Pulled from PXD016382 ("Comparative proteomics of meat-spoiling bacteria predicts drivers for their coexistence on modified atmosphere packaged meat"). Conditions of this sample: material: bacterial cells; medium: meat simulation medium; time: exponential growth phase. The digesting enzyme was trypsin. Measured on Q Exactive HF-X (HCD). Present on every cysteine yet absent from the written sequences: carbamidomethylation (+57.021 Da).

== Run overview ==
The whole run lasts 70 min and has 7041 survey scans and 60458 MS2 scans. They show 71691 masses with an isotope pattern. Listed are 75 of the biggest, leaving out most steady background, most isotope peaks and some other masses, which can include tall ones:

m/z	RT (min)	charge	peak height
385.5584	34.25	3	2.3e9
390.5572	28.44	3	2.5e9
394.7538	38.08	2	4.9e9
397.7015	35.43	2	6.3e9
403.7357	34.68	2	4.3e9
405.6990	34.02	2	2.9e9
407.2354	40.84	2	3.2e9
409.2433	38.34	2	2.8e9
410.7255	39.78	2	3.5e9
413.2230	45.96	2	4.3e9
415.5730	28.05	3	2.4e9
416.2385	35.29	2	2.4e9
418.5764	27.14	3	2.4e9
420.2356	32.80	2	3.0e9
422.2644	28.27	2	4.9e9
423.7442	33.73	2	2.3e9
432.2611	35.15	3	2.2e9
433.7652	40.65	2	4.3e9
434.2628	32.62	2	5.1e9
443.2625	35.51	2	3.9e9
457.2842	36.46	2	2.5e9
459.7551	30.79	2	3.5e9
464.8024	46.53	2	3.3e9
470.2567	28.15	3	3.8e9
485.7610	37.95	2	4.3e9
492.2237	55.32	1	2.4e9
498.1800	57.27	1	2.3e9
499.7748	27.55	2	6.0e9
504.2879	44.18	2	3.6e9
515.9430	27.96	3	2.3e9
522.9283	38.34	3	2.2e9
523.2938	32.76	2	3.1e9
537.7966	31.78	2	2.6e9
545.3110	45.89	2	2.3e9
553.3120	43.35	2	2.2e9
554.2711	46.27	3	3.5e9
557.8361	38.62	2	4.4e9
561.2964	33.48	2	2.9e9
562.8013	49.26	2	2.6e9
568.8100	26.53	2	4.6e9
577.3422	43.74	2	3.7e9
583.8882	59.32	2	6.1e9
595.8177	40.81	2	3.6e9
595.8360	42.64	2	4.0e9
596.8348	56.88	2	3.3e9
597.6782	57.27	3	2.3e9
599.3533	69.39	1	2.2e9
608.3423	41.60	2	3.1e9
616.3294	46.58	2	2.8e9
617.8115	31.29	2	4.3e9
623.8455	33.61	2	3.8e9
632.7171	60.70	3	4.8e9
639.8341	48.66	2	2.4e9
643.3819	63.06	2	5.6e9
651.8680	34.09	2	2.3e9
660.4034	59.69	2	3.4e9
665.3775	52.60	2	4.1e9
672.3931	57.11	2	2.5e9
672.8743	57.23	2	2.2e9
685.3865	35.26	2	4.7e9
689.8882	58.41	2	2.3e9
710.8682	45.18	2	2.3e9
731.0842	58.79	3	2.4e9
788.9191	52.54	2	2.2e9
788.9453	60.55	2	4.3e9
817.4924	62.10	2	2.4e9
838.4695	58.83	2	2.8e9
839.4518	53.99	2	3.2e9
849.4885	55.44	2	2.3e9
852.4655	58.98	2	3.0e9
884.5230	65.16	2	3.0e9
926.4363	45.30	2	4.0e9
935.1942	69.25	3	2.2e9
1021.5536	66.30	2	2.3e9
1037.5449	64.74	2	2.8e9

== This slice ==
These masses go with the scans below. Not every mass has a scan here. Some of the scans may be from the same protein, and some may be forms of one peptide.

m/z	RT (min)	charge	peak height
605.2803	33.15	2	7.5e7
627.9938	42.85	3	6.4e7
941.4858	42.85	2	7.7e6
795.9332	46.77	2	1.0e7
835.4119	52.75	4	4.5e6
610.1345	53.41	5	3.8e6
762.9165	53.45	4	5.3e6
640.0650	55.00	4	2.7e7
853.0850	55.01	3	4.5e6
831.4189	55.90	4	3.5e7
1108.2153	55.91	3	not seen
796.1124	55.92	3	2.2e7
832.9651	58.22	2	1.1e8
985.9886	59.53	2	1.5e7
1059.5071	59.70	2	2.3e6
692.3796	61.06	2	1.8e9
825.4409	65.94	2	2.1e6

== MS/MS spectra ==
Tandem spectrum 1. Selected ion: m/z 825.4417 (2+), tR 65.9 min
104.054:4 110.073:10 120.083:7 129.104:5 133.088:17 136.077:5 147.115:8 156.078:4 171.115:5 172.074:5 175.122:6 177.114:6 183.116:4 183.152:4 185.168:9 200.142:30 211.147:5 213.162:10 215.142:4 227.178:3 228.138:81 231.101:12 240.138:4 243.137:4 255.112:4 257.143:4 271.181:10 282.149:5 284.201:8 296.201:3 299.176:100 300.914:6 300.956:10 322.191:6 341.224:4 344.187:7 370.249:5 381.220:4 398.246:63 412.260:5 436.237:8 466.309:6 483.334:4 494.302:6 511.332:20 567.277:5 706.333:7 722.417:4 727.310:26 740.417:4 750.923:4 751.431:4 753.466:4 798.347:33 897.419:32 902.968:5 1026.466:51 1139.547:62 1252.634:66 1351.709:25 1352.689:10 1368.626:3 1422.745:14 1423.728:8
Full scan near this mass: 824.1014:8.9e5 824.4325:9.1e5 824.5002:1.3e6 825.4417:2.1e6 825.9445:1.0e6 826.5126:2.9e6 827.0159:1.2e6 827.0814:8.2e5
Annotated peaks: 175.122 -> y1 +R, 322.191 -> y2 +F, 436.237 -> y3 +N, 567.277 -> y4 +M, 727.310 -> y5 +C, 798.347 -> y6 +A, 897.419 -> y7 +V, 1026.466 -> y8 +E, 1139.547 -> y9 +I, 1252.634 -> y10 +I, 1351.709 -> y11 +V, 1422.745 -> y12 +A, 228.138 -> b2 +NL, 299.176 -> b3 +A, 398.246 -> b4 +V, 511.332 -> b5 +I, 753.466 -> b7 +IE, 282.149 -> b3-NH3, 381.220 -> b4-NH3, 494.302 -> b5-NH3, 200.142 -> a2, 271.181 -> a3, 370.249 -> a4, 483.334 -> a5, 171.115 -> AV internal, 185.168 -> VI-CO internal, 213.162 -> VI internal, 215.142 -> IE-CO internal, 227.178 -> II internal, 243.137 -> IE internal, 284.201 -> LAV internal, 104.054 -> imm M, 120.083 -> imm F
Peptide matches: {"NLAVIIEVACMNFR": 0.99}

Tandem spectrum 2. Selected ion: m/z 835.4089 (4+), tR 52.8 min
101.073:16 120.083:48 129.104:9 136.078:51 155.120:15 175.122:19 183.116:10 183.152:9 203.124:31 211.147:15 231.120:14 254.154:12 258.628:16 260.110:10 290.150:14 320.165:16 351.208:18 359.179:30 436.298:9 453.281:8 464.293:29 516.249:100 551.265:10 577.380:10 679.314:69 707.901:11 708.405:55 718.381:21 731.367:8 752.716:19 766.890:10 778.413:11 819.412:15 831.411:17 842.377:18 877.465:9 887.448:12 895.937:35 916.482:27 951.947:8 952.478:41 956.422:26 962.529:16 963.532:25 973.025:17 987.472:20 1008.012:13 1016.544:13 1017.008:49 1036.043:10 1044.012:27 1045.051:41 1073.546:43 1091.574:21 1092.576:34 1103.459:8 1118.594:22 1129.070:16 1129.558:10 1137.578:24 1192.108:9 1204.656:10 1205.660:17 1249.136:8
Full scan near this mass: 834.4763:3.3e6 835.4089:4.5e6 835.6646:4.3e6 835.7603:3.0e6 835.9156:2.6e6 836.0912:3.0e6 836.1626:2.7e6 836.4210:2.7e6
Annotated peaks: 175.122 -> y1 +R, 290.150 -> y2 +D, 516.249 -> y4 +PE, 258.628 -> y4^2, 679.314 -> y5 +Y, 842.377 -> y6 +Y, 956.422 -> y7 +N, 1103.459 -> y8 +M[+15.9949], 551.265 -> b5, 877.465 -> b8 +VQV, 718.381 -> b13^2, 916.482 -> b17^2, 973.025 -> b18^2 +L, 1016.544 -> b19^2 +S, 1045.051 -> b20^2 +G, 1118.594 -> b21^2 +F, 1192.108 -> b22^2 +M[+15.9949], 1249.136 -> b23^2 +N, 887.448 -> b24^3 +Y, 1036.043 -> b20-H2O^2, 819.412 -> prec-CH4SO^4, 101.073 -> imm Q, 120.083 -> imm F, 136.078 -> imm Y
Peptide matches: {"GLNHEVQVSDLSRPGLELSGFM[+15.9949]NYYPEDR": 0.99}

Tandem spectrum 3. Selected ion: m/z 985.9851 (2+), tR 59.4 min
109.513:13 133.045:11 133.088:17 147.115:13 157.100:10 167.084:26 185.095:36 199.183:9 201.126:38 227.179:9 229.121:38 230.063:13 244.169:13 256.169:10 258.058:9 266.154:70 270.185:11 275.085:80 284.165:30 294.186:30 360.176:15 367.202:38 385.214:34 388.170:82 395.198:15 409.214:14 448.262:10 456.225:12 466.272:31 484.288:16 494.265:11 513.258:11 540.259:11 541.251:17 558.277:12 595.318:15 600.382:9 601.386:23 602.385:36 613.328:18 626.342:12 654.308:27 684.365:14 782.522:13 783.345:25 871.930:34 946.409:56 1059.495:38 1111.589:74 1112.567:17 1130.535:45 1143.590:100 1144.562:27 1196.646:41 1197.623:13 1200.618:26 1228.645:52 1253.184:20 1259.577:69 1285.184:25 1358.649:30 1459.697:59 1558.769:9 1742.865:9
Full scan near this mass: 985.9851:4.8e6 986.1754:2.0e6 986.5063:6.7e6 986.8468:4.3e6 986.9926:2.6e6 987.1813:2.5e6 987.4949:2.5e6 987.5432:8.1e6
Annotated peaks: 147.115 -> y1 +K, 294.186 -> y2 +F, 409.214 -> y3 +D, 540.259 -> y4 +M, 783.345 -> y6 +EN, 946.409 -> y7 +Y, 1059.495 -> y8 +L, 1130.535 -> y9 +A, 1259.577 -> y10 +E, 1358.649 -> y11 +V, 1459.697 -> y12 +T, 1558.769 -> y13 +V, 1742.865 -> y15 +PS, 871.930 -> y15^2, 229.121 -> b2 +VE, 613.328 -> b6, 395.198 -> b4-H2O, 494.265 -> b5-H2O, 595.318 -> b6-H2O, 201.126 -> a2, 266.154 -> PSV-H2O internal, 284.165 -> PSV internal, 385.214 -> PSVT internal
Peptide matches: {"VEPSVTVEALYENMDFK": 0.99}

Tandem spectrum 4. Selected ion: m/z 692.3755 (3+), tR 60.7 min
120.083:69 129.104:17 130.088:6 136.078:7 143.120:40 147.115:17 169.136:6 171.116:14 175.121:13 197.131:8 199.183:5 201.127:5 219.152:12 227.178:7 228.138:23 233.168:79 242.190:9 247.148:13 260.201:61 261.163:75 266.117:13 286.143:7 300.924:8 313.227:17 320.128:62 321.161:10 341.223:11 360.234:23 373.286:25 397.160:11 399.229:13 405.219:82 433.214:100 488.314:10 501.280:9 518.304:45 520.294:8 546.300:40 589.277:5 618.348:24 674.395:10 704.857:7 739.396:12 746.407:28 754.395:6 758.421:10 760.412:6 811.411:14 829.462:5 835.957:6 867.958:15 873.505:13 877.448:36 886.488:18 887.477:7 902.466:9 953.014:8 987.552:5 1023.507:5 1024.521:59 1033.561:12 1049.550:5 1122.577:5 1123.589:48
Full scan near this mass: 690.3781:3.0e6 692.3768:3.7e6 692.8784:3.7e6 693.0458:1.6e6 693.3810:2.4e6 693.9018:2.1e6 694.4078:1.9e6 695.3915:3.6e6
Annotated peaks: 147.115 -> y1 +K, 758.421 -> y7, 829.462 -> y8 +A, 886.488 -> y9 +G, 1033.561 -> y10 +F, 704.857 -> y13^2 +M[+15.9949]DL, 754.395 -> y14^2 +V, 811.411 -> y15^2 +N, 867.958 -> y16^2 +I, 953.014 -> y18^2 +GI, 171.116 -> b2 +GL, 228.138 -> b3 +G, 341.223 -> b4 +I, 129.104 -> y1-H2O, 130.088 -> y1-NH3, 835.957 -> y16-CH4SO^2, 143.120 -> a2, 313.227 -> a4, 433.214 -> DLFG internal, 120.083 -> imm F
Peptide matches: {"GLGIINVM[+15.9949]DLFGAGSVRPDK": 0.90}

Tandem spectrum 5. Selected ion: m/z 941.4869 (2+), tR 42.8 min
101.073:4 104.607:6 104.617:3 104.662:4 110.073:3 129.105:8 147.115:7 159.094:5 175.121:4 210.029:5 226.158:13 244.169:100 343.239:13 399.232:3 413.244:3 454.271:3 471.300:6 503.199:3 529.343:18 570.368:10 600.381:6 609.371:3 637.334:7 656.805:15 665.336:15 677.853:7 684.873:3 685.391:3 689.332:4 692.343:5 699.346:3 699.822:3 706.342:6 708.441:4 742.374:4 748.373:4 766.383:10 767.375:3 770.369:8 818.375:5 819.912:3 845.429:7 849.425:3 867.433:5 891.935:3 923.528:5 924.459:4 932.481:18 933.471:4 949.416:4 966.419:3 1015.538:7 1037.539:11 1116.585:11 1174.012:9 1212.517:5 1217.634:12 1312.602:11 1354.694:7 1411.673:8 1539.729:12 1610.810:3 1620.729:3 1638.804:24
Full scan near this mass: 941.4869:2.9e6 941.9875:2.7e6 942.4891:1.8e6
Annotated peaks: 147.115 -> y1 +K, 244.169 -> y2 +P, 343.239 -> y3 +V, 471.300 -> y4 +Q, 570.368 -> y5 +V, 685.391 -> y6 +D, 845.429 -> y7 +C, 1015.538 -> y9 +GI, 1116.585 -> y10 +T, 1217.634 -> y11 +T, 1354.694 -> y12 +H, 677.853 -> y12^2, 742.374 -> y13^2 +E, 399.232 -> b4, 665.336 -> b6 +EH, 766.383 -> b7 +T, 867.433 -> b8 +T, 924.459 -> b9 +G, 1037.539 -> b10 +I, 1312.602 -> b12 +CD, 656.805 -> b12^2, 1411.673 -> b13 +V, 706.342 -> b13^2, 1539.729 -> b14 +Q, 770.369 -> b14^2, 1638.804 -> b15 +V, 819.912 -> b15^2, 226.158 -> y2-H2O, 454.271 -> y4-NH3, 748.373 -> b7-H2O, 849.425 -> b8-H2O, 129.105 -> a2, 1610.810 -> a15, 932.481 -> prec-H2O^2, 503.199 -> CDVQ internal, 101.073 -> imm Q, 110.073 -> imm H
Peptide matches: {"VGLEEHTTGICDVQVPK": 0.99}

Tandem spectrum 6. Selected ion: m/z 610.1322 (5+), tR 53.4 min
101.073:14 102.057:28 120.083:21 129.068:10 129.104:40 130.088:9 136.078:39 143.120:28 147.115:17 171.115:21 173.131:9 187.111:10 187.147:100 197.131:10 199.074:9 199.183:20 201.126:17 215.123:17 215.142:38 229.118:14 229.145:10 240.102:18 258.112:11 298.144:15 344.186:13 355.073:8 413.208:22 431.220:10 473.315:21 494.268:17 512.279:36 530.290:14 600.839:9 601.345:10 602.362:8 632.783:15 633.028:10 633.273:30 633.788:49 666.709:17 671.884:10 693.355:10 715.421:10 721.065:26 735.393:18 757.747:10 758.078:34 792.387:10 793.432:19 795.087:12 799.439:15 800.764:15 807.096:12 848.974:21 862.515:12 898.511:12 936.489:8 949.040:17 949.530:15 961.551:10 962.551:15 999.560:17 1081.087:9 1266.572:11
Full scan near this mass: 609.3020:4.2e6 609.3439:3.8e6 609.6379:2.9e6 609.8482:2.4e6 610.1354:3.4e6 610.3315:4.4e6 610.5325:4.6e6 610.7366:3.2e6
Annotated peaks: 147.115 -> y1 +K, 473.315 -> y4 +PTK, 602.362 -> y5 +E, 862.515 -> y7 +FI, 735.393 -> y12^2, 799.439 -> y13^2 +K, 848.974 -> y14^2 +V, 898.511 -> y15^2 +V, 949.040 -> y16^2 +T, 633.028 -> y16^3, 999.560 -> y17^2 +T, 666.709 -> y17^3, 1081.087 -> y18^2 +Y, 721.065 -> y18^3, 215.142 -> b2 +TI, 344.186 -> b3 +E, 431.220 -> b4 +S, 530.290 -> b5 +V, 129.104 -> y1-H2O, 130.088 -> y1-NH3, 197.131 -> b2-H2O, 413.208 -> b4-H2O, 512.279 -> b5-H2O, 187.147 -> a2, 173.131 -> TV-CO internal, 187.111 -> SV internal, 201.126 -> TV internal, 240.102 -> EQ-H2O internal, 258.112 -> EQ internal, 101.073 -> imm Q, 102.057 -> imm E, 120.083 -> imm F, 136.078 -> imm Y
Peptide matches: {"TIESVVEQYTTVVKPMHNQFIEPTKK": 0.99}

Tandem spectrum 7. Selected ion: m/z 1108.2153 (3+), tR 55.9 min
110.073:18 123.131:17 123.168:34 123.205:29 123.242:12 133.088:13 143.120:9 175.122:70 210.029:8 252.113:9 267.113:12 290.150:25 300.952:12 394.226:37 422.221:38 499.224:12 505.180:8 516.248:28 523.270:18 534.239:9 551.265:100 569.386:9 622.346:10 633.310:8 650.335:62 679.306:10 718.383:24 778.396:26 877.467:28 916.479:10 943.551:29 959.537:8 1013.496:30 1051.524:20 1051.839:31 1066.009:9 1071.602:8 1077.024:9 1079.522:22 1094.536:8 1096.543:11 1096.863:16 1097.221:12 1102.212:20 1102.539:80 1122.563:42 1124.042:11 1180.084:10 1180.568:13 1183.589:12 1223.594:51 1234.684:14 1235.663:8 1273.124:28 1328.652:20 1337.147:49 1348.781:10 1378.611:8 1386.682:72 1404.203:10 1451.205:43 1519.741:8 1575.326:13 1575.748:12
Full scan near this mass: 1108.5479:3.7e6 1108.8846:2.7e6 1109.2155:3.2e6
Relative to scan 2, this peptide measures about 15.98 Da lighter. Shared peaks include scan 2's b5, b8, b13^2, b17^2, y1, y2, y4 and y5.
Annotated peaks: 175.122 -> y1 +R, 290.150 -> y2 +D, 516.248 -> y4 +PE, 679.306 -> y5 +Y, 1378.611 -> y11, 1066.009 -> y18^2, 1122.563 -> y19^2 +L, 1180.084 -> y20^2 +D, 1223.594 -> y21^2 +S, 1273.124 -> y22^2 +V, 1337.147 -> y23^2 +Q, 1386.682 -> y24^2 +V, 1451.205 -> y25^2 +E, 1519.741 -> y26^2 +H, 422.221 -> b4, 551.265 -> b5 +E, 650.335 -> b6 +V, 778.396 -> b7 +Q, 877.467 -> b8 +V, 1079.522 -> b10 +SD, 718.383 -> b13^2 +LSR, 916.479 -> b17^2, 1404.203 -> b25^2, 499.224 -> y4-NH3, 1013.496 -> y17-H2O^2, 1328.652 -> y23-NH3^2, 534.239 -> b5-NH3, 633.310 -> b6-NH3, 143.120 -> a2, 394.226 -> a4, 523.270 -> a5, 1102.212 -> prec-H2O^3, 1102.539 -> prec-NH3^3, 252.113 -> NH internal, 267.113 -> HE internal, 110.073 -> imm H
Peptide matches: {"GLNHEVQVSDLSRPGLELSGFMNYYPEDR": 0.90}

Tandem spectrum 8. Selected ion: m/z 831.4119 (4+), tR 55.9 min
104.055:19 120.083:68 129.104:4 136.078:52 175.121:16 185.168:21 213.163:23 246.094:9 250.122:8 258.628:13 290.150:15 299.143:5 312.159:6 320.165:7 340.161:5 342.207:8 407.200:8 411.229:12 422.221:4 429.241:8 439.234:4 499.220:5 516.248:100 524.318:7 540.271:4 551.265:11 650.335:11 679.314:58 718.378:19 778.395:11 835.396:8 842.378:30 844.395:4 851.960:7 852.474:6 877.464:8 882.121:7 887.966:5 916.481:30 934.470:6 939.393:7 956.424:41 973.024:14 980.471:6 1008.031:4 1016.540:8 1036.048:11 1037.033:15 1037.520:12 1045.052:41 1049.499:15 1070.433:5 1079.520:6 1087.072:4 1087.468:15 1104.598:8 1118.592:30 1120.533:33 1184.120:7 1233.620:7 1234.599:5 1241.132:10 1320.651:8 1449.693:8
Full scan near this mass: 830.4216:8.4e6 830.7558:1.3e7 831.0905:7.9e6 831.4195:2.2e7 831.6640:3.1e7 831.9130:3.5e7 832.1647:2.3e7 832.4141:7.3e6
The same neutral mass as scan 7, in a different charge state and at about the same time. Recurring here: scan 7's b8, b10, b13^2, b17^2, y1, y2, y4 and y5.
Annotated peaks: 175.121 -> y1 +R, 290.150 -> y2 +D, 516.248 -> y4 +PE, 258.628 -> y4^2, 679.314 -> y5 +Y, 340.161 -> y5^2, 842.378 -> y6 +Y, 956.424 -> y7 +N, 1087.468 -> y8 +M, 422.221 -> b4, 551.265 -> b5 +E, 650.335 -> b6 +V, 778.395 -> b7 +Q, 877.464 -> b8 +V, 439.234 -> b8^2, 1079.520 -> b10 +SD, 540.271 -> b10^2, 718.378 -> b13^2 +LSR, 851.960 -> b16^2 +PGL, 916.481 -> b17^2 +E, 973.024 -> b18^2 +L, 1016.540 -> b19^2 +S, 1045.052 -> b20^2 +G, 1118.592 -> b21^2 +F, 1241.132 -> b23^2 +MN, 499.220 -> y4-NH3, 939.393 -> y7-NH3, 1070.433 -> y8-NH3, 1008.031 -> b19-NH3^2, 1036.048 -> b20-H2O^2, 246.094 -> MN internal, 104.055 -> imm M, 120.083 -> imm F, 136.078 -> imm Y
Peptide matches: {"GLNHEVQVSDLSRPGLELSGFMNYYPEDR": 0.99}
Probable co-eluting peptide: LVESIADVDEAIMEK/2 at m/z 831.43, with 213.163 -> b2, 342.207 -> b3, 407.200 -> y3, 429.241 -> b4, 835.396 -> y7, 934.470 -> y8, 1049.499 -> y9, 1120.533 -> y10, 1233.620 -> y11, 1320.651 -> y12, 1449.693 -> y13

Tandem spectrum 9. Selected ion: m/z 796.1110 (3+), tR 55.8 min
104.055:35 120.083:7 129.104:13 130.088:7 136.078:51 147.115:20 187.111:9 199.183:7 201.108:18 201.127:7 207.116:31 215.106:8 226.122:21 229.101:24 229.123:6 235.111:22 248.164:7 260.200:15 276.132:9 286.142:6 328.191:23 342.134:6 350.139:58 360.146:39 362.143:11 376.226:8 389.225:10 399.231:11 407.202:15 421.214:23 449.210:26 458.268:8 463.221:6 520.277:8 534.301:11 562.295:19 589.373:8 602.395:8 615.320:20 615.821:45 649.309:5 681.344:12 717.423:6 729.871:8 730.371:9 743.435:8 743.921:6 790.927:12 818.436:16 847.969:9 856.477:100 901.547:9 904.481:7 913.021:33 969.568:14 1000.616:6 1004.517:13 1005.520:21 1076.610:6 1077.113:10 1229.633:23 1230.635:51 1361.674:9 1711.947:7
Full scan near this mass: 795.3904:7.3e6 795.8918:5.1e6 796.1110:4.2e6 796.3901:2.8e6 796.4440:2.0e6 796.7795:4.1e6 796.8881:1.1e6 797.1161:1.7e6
Annotated peaks: 147.115 -> y1 +K, 248.164 -> y2 +T, 376.226 -> y3 +Q, 602.395 -> y5 +LL, 717.423 -> y6 +D, 901.547 -> y8 +AI, 1000.616 -> y9 +V, 743.435 -> y14^2, 1711.947 -> y16 +PE, 856.477 -> y16^2, 913.021 -> y17^2 +I, 969.568 -> y18^2 +I, 1076.610 -> y20^2 +DV, 235.111 -> b2 +YA, 350.139 -> b3 +D, 449.210 -> b4 +V, 562.295 -> b5 +I, 129.104 -> y1-H2O, 130.088 -> y1-NH3, 847.969 -> y16-NH3^2, 207.116 -> a2, 421.214 -> a4, 534.301 -> a5, 187.111 -> DV-CO internal, 201.127 -> ID-CO internal, 215.106 -> DV internal, 229.123 -> ID internal, 286.142 -> ADV internal, 328.191 -> DVI internal, 399.231 -> ADVI internal, 136.078 -> imm Y, 1077.113 -> y20^2 isotope
Peptide matches: {"YADVIIPEGGENKVAIDLLQTK": 0.99}
Probable co-eluting peptide: MPMPQWGGDLSELK/2 at m/z 794.89, with 229.101 -> b2, 260.200 -> y2, 360.146 -> b3, 818.436 -> y8, 1004.517 -> y9, 1229.633 -> y11

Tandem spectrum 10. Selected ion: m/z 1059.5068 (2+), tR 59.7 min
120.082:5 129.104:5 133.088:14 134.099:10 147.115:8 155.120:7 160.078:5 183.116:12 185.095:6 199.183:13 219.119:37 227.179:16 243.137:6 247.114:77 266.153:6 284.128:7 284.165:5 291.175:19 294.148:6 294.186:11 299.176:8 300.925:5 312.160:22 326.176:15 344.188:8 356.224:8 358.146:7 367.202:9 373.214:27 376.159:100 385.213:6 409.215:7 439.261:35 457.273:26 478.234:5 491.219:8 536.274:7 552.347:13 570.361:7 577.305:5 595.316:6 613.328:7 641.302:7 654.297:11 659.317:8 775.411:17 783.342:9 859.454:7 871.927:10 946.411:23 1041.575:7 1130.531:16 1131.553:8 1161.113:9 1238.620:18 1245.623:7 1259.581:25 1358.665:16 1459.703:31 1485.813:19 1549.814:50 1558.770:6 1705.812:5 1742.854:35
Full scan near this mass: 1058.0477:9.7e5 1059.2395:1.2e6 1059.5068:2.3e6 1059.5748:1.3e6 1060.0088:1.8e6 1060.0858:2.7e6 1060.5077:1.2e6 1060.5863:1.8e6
Relative to scan 3, this peptide measures about 147.04 Da heavier. Shared peaks include that scan's y6, y7, y9, y10, y12, y13, y15 and y15^2. Shifted by that mass: that scan's b2 to 376.159 (b3 here).
Annotated peaks: 147.115 -> y1 +K, 294.186 -> y2 +F, 409.215 -> y3 +D, 654.297 -> y5 +NM, 783.342 -> y6 +E, 946.411 -> y7 +Y, 1130.531 -> y9 +AL, 1259.581 -> y10 +E, 1459.703 -> y12 +TV, 1558.770 -> y13 +V, 1742.854 -> y15 +PS, 871.927 -> y15^2, 247.114 -> b2 +M[+15.9949]V, 376.159 -> b3 +E, 659.317 -> b6 +PSV, 129.104 -> y1-H2O, 183.116 -> b2-CH4SO, 312.160 -> b3-CH4SO, 358.146 -> b3-H2O, 595.316 -> b6-CH4SO, 641.302 -> b6-H2O, 219.119 -> a2, 185.095 -> PS internal, 266.153 -> PSV-H2O internal, 284.165 -> PSV internal, 326.176 -> VEP internal, 385.213 -> PSVT internal, 613.328 -> PSVTVE internal, 120.082 -> imm F
Peptide matches: {"M[+15.9949]VEPSVTVEALYENMDFK": 0.99}

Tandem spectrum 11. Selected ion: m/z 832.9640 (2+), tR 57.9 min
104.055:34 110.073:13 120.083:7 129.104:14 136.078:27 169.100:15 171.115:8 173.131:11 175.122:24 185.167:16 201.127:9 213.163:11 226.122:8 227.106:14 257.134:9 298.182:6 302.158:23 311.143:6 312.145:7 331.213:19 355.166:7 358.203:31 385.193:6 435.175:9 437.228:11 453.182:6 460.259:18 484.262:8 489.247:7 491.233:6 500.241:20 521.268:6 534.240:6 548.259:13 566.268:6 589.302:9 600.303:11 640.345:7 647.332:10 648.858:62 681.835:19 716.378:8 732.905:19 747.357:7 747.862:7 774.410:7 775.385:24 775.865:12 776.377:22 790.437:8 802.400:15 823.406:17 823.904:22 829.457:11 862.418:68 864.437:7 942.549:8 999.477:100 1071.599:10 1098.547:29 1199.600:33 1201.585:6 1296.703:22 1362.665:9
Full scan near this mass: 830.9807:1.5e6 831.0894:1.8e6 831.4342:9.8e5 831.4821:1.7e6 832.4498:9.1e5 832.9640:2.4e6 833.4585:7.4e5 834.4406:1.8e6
Annotated peaks: 175.122 -> y1 +R, 489.247 -> y4 +ANE, 716.378 -> y6 +NI, 829.457 -> y7 +L, 942.549 -> y8 +L, 1071.599 -> y9 +E, 1296.703 -> y11 +PQ, 648.858 -> y11^2, 732.905 -> y13^2 +PA, 201.127 -> b2 +SL, 298.182 -> b3 +P, 640.345 -> y11-NH3^2, 173.131 -> a2
Peptide matches: {"SLPAPQELLNIANER": 0.99}

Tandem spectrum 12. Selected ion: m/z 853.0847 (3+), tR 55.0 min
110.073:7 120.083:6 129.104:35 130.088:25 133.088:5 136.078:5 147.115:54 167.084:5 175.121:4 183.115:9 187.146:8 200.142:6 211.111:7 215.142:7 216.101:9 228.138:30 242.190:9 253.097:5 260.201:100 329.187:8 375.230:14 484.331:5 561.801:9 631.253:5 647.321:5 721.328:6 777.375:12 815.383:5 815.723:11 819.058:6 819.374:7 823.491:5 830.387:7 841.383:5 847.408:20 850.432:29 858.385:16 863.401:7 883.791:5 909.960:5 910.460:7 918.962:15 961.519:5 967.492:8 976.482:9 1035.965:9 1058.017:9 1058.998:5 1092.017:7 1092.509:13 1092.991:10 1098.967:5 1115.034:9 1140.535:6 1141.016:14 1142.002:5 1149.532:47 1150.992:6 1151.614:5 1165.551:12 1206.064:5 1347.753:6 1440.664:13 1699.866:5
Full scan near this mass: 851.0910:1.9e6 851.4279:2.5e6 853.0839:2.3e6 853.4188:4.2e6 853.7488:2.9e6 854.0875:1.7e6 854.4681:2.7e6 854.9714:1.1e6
Annotated peaks: 147.115 -> y1 +K, 260.201 -> y2 +I, 375.230 -> y3 +D, 561.801 -> y9^2, 1699.866 -> y14, 850.432 -> y14^2, 918.962 -> y15^2 +H, 976.482 -> y16^2 +D, 1058.017 -> y17^2 +Y, 1115.034 -> y18^2 +N, 1165.551 -> y19^2 +T, 777.375 -> y19^3, 815.383 -> y20^3 +N, 228.138 -> b2 +LN, 329.187 -> b3 +T, 721.328 -> b6 +NYD, 858.385 -> b7 +H, 1092.017 -> b18^2, 1149.532 -> b19^2 +D, 1206.064 -> b20^2 +I, 129.104 -> y1-H2O, 130.088 -> y1-NH3, 242.190 -> y2-H2O, 909.960 -> y15-H2O^2, 211.111 -> b2-NH3, 1141.016 -> b19-NH3^2, 200.142 -> a2, 830.387 -> a7, 847.408 -> prec-NH3^3, 216.101 -> NT internal, 253.097 -> DH internal, 110.073 -> imm H, 120.083 -> imm F, 136.078 -> imm Y, 815.723 -> y20^3 isotope, 910.460 -> y15-H2O^2 isotope, 1092.509 -> b18^2 isotope
Peptide matches: {"LNTNYDHPFAFDTDRFIDDIK": 0.90}

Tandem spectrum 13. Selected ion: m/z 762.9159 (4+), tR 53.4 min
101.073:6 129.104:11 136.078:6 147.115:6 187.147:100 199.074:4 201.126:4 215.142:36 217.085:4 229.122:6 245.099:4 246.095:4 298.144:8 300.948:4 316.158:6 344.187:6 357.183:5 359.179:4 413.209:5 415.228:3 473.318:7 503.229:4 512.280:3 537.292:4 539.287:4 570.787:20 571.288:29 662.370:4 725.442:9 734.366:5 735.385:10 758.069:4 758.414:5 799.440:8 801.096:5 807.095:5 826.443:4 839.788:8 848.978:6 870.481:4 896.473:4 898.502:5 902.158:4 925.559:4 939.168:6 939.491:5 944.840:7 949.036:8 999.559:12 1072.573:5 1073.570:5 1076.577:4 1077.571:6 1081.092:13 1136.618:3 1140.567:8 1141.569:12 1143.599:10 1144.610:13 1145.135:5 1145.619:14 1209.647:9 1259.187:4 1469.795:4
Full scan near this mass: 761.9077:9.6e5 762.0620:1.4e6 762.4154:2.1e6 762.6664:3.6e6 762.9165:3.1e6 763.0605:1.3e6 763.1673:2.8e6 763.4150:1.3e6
Annotated peaks: 147.115 -> y1 +K, 473.318 -> y4 +PTK, 735.385 -> y12^2, 799.440 -> y13^2 +K, 848.978 -> y14^2 +V, 898.502 -> y15^2 +V, 949.036 -> y16^2 +T, 999.559 -> y17^2 +T, 1081.092 -> y18^2 +Y, 1209.647 -> y20^2 +EQ, 1259.187 -> y21^2 +V, 839.788 -> y21^3, 944.840 -> y24^3 +ESV, 215.142 -> b2 +TI, 344.187 -> b3 +E, 129.104 -> y1-H2O, 1072.573 -> y18-NH3^2, 1136.618 -> y19-NH3^2, 413.209 -> b4-H2O, 512.280 -> b5-H2O, 187.147 -> a2, 199.074 -> ES-H2O internal, 201.126 -> TV internal, 217.085 -> ES internal, 229.122 -> VE internal, 357.183 -> VEQ internal, 415.228 -> ESVV internal, 101.073 -> imm Q, 136.078 -> imm Y
Peptide matches: {"TIESVVEQYTTVVKPMHNQFIEPTKK isolated at M+2": 0.90}

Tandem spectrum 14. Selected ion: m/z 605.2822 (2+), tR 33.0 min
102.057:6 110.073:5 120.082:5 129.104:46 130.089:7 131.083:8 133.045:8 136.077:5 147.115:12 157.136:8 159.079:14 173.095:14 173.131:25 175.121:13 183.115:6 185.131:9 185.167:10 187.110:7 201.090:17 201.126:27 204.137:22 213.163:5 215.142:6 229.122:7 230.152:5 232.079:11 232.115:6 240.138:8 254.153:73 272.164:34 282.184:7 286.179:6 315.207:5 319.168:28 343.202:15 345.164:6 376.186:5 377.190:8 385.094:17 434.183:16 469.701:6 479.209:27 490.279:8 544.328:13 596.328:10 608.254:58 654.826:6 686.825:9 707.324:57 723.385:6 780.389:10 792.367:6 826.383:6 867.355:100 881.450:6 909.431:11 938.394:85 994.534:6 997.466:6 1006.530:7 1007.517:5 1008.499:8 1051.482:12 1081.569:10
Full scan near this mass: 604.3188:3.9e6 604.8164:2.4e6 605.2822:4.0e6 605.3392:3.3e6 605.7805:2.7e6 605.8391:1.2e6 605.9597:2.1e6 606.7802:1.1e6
Annotated peaks: 175.121 -> y1 +R, 479.209 -> y4 +CGS, 608.254 -> y5 +E, 707.324 -> y6 +V, 867.355 -> y7 +C, 434.183 -> y7^2, 938.394 -> y8 +A, 469.701 -> y8^2, 1051.482 -> y9 +L, 159.079 -> b2 +AS, 272.164 -> b3 +L, 343.202 -> b4 +A, 254.153 -> b3-H2O, 131.083 -> a2, 315.207 -> a4, 157.136 -> LA-CO internal, 173.131 -> SL-CO internal, 183.115 -> SL-H2O internal, 185.131 -> LA internal, 201.126 -> SL internal, 229.122 -> VE internal, 232.079 -> AC internal, 345.164 -> LAC internal, 102.057 -> imm E, 133.045 -> imm C(cam)
Peptide matches: {"ASLACVECGSR": 0.99}

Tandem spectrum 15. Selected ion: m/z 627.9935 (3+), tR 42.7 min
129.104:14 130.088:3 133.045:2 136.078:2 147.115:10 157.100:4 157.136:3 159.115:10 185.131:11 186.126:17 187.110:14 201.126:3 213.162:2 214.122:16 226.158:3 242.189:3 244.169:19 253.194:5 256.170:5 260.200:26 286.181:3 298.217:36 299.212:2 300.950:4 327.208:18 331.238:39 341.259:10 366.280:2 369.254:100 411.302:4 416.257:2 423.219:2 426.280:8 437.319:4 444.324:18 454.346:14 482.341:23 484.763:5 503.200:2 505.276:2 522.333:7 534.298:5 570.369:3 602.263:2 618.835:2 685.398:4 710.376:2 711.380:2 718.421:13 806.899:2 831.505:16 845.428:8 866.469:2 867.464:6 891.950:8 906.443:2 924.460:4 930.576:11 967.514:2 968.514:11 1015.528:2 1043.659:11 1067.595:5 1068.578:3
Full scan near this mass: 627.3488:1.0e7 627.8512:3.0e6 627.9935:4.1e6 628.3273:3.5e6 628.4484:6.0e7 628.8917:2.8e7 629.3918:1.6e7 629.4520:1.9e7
Same neutral mass as scan 5, in a different charge state and at about the same time. Recurring here: scan 5's b9, y1, y2, y5, y6 and y7.
Annotated peaks: 147.115 -> y1 +K, 244.169 -> y2 +P, 570.369 -> y5 +VQV, 685.398 -> y6 +D, 845.428 -> y7 +C, 423.219 -> y7^2, 806.899 -> y14^2, 891.950 -> y16^2 +GL, 157.100 -> b2 +VG, 924.460 -> b9, 130.088 -> y1-NH3, 226.158 -> y2-H2O, 906.443 -> b9-H2O, 129.104 -> a2, 242.189 -> a3, 133.045 -> imm C(cam)
Peptide matches: {"VGLEEHTTGICDVQVPK": 0.90}
Probable co-eluting peptide: NVLVIGADKLSK/2 at m/z 628.89, with 214.122 -> b2, 327.208 -> b3, 426.280 -> b4, 718.421 -> y7, 831.505 -> y8, 930.576 -> y9, 1043.659 -> y10

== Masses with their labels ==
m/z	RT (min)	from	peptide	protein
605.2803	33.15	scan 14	ASLACVECGSR	rpmG
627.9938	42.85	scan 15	VGLEEHTTGICDVQVPK	hprK
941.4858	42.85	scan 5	VGLEEHTTGICDVQVPK	hprK
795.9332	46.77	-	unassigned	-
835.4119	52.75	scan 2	GLNHEVQVSDLSRPGLELSGFM[+15.9949]NYYPEDR	hprK
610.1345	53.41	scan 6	TIESVVEQYTTVVKPMHNQFIEPTKK	udk
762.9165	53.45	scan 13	TIESVVEQYTTVVKPMHNQFIEPTKK isolated at M+2	udk
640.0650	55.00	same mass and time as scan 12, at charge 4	LNTNYDHPFAFDTDRFIDDIK	udk
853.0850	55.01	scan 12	LNTNYDHPFAFDTDRFIDDIK	udk
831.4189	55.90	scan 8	GLNHEVQVSDLSRPGLELSGFMNYYPEDR	hprK
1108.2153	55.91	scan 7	GLNHEVQVSDLSRPGLELSGFMNYYPEDR	hprK
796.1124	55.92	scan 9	YADVIIPEGGENKVAIDLLQTK	udk
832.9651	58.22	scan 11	SLPAPQELLNIANER	hprK
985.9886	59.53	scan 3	VEPSVTVEALYENMDFK	hprK
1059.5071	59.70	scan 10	M[+15.9949]VEPSVTVEALYENMDFK	hprK
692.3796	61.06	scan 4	GLGIINVM[+15.9949]DLFGAGSVRPDK	hprK
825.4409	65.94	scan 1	NLAVIIEVACMNFR	hprK

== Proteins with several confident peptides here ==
- Scans 1, 2, 3, 4, 5, 7, 8, 10, 11 and 15: 7 peptides of HPr kinase/phosphorylase (hprK, A0A1D2K0T4). These scans cover residues 1-18, 25-53, 93-107, 207-226, 246-262 and 272-285 of its 312 residues.
- Scans 6, 9, 12 and 13: 3 peptides of Uridine kinase (udk, A0A1D2KAC8). These scans cover residues 55-75 and 153-200 of its 209 residues.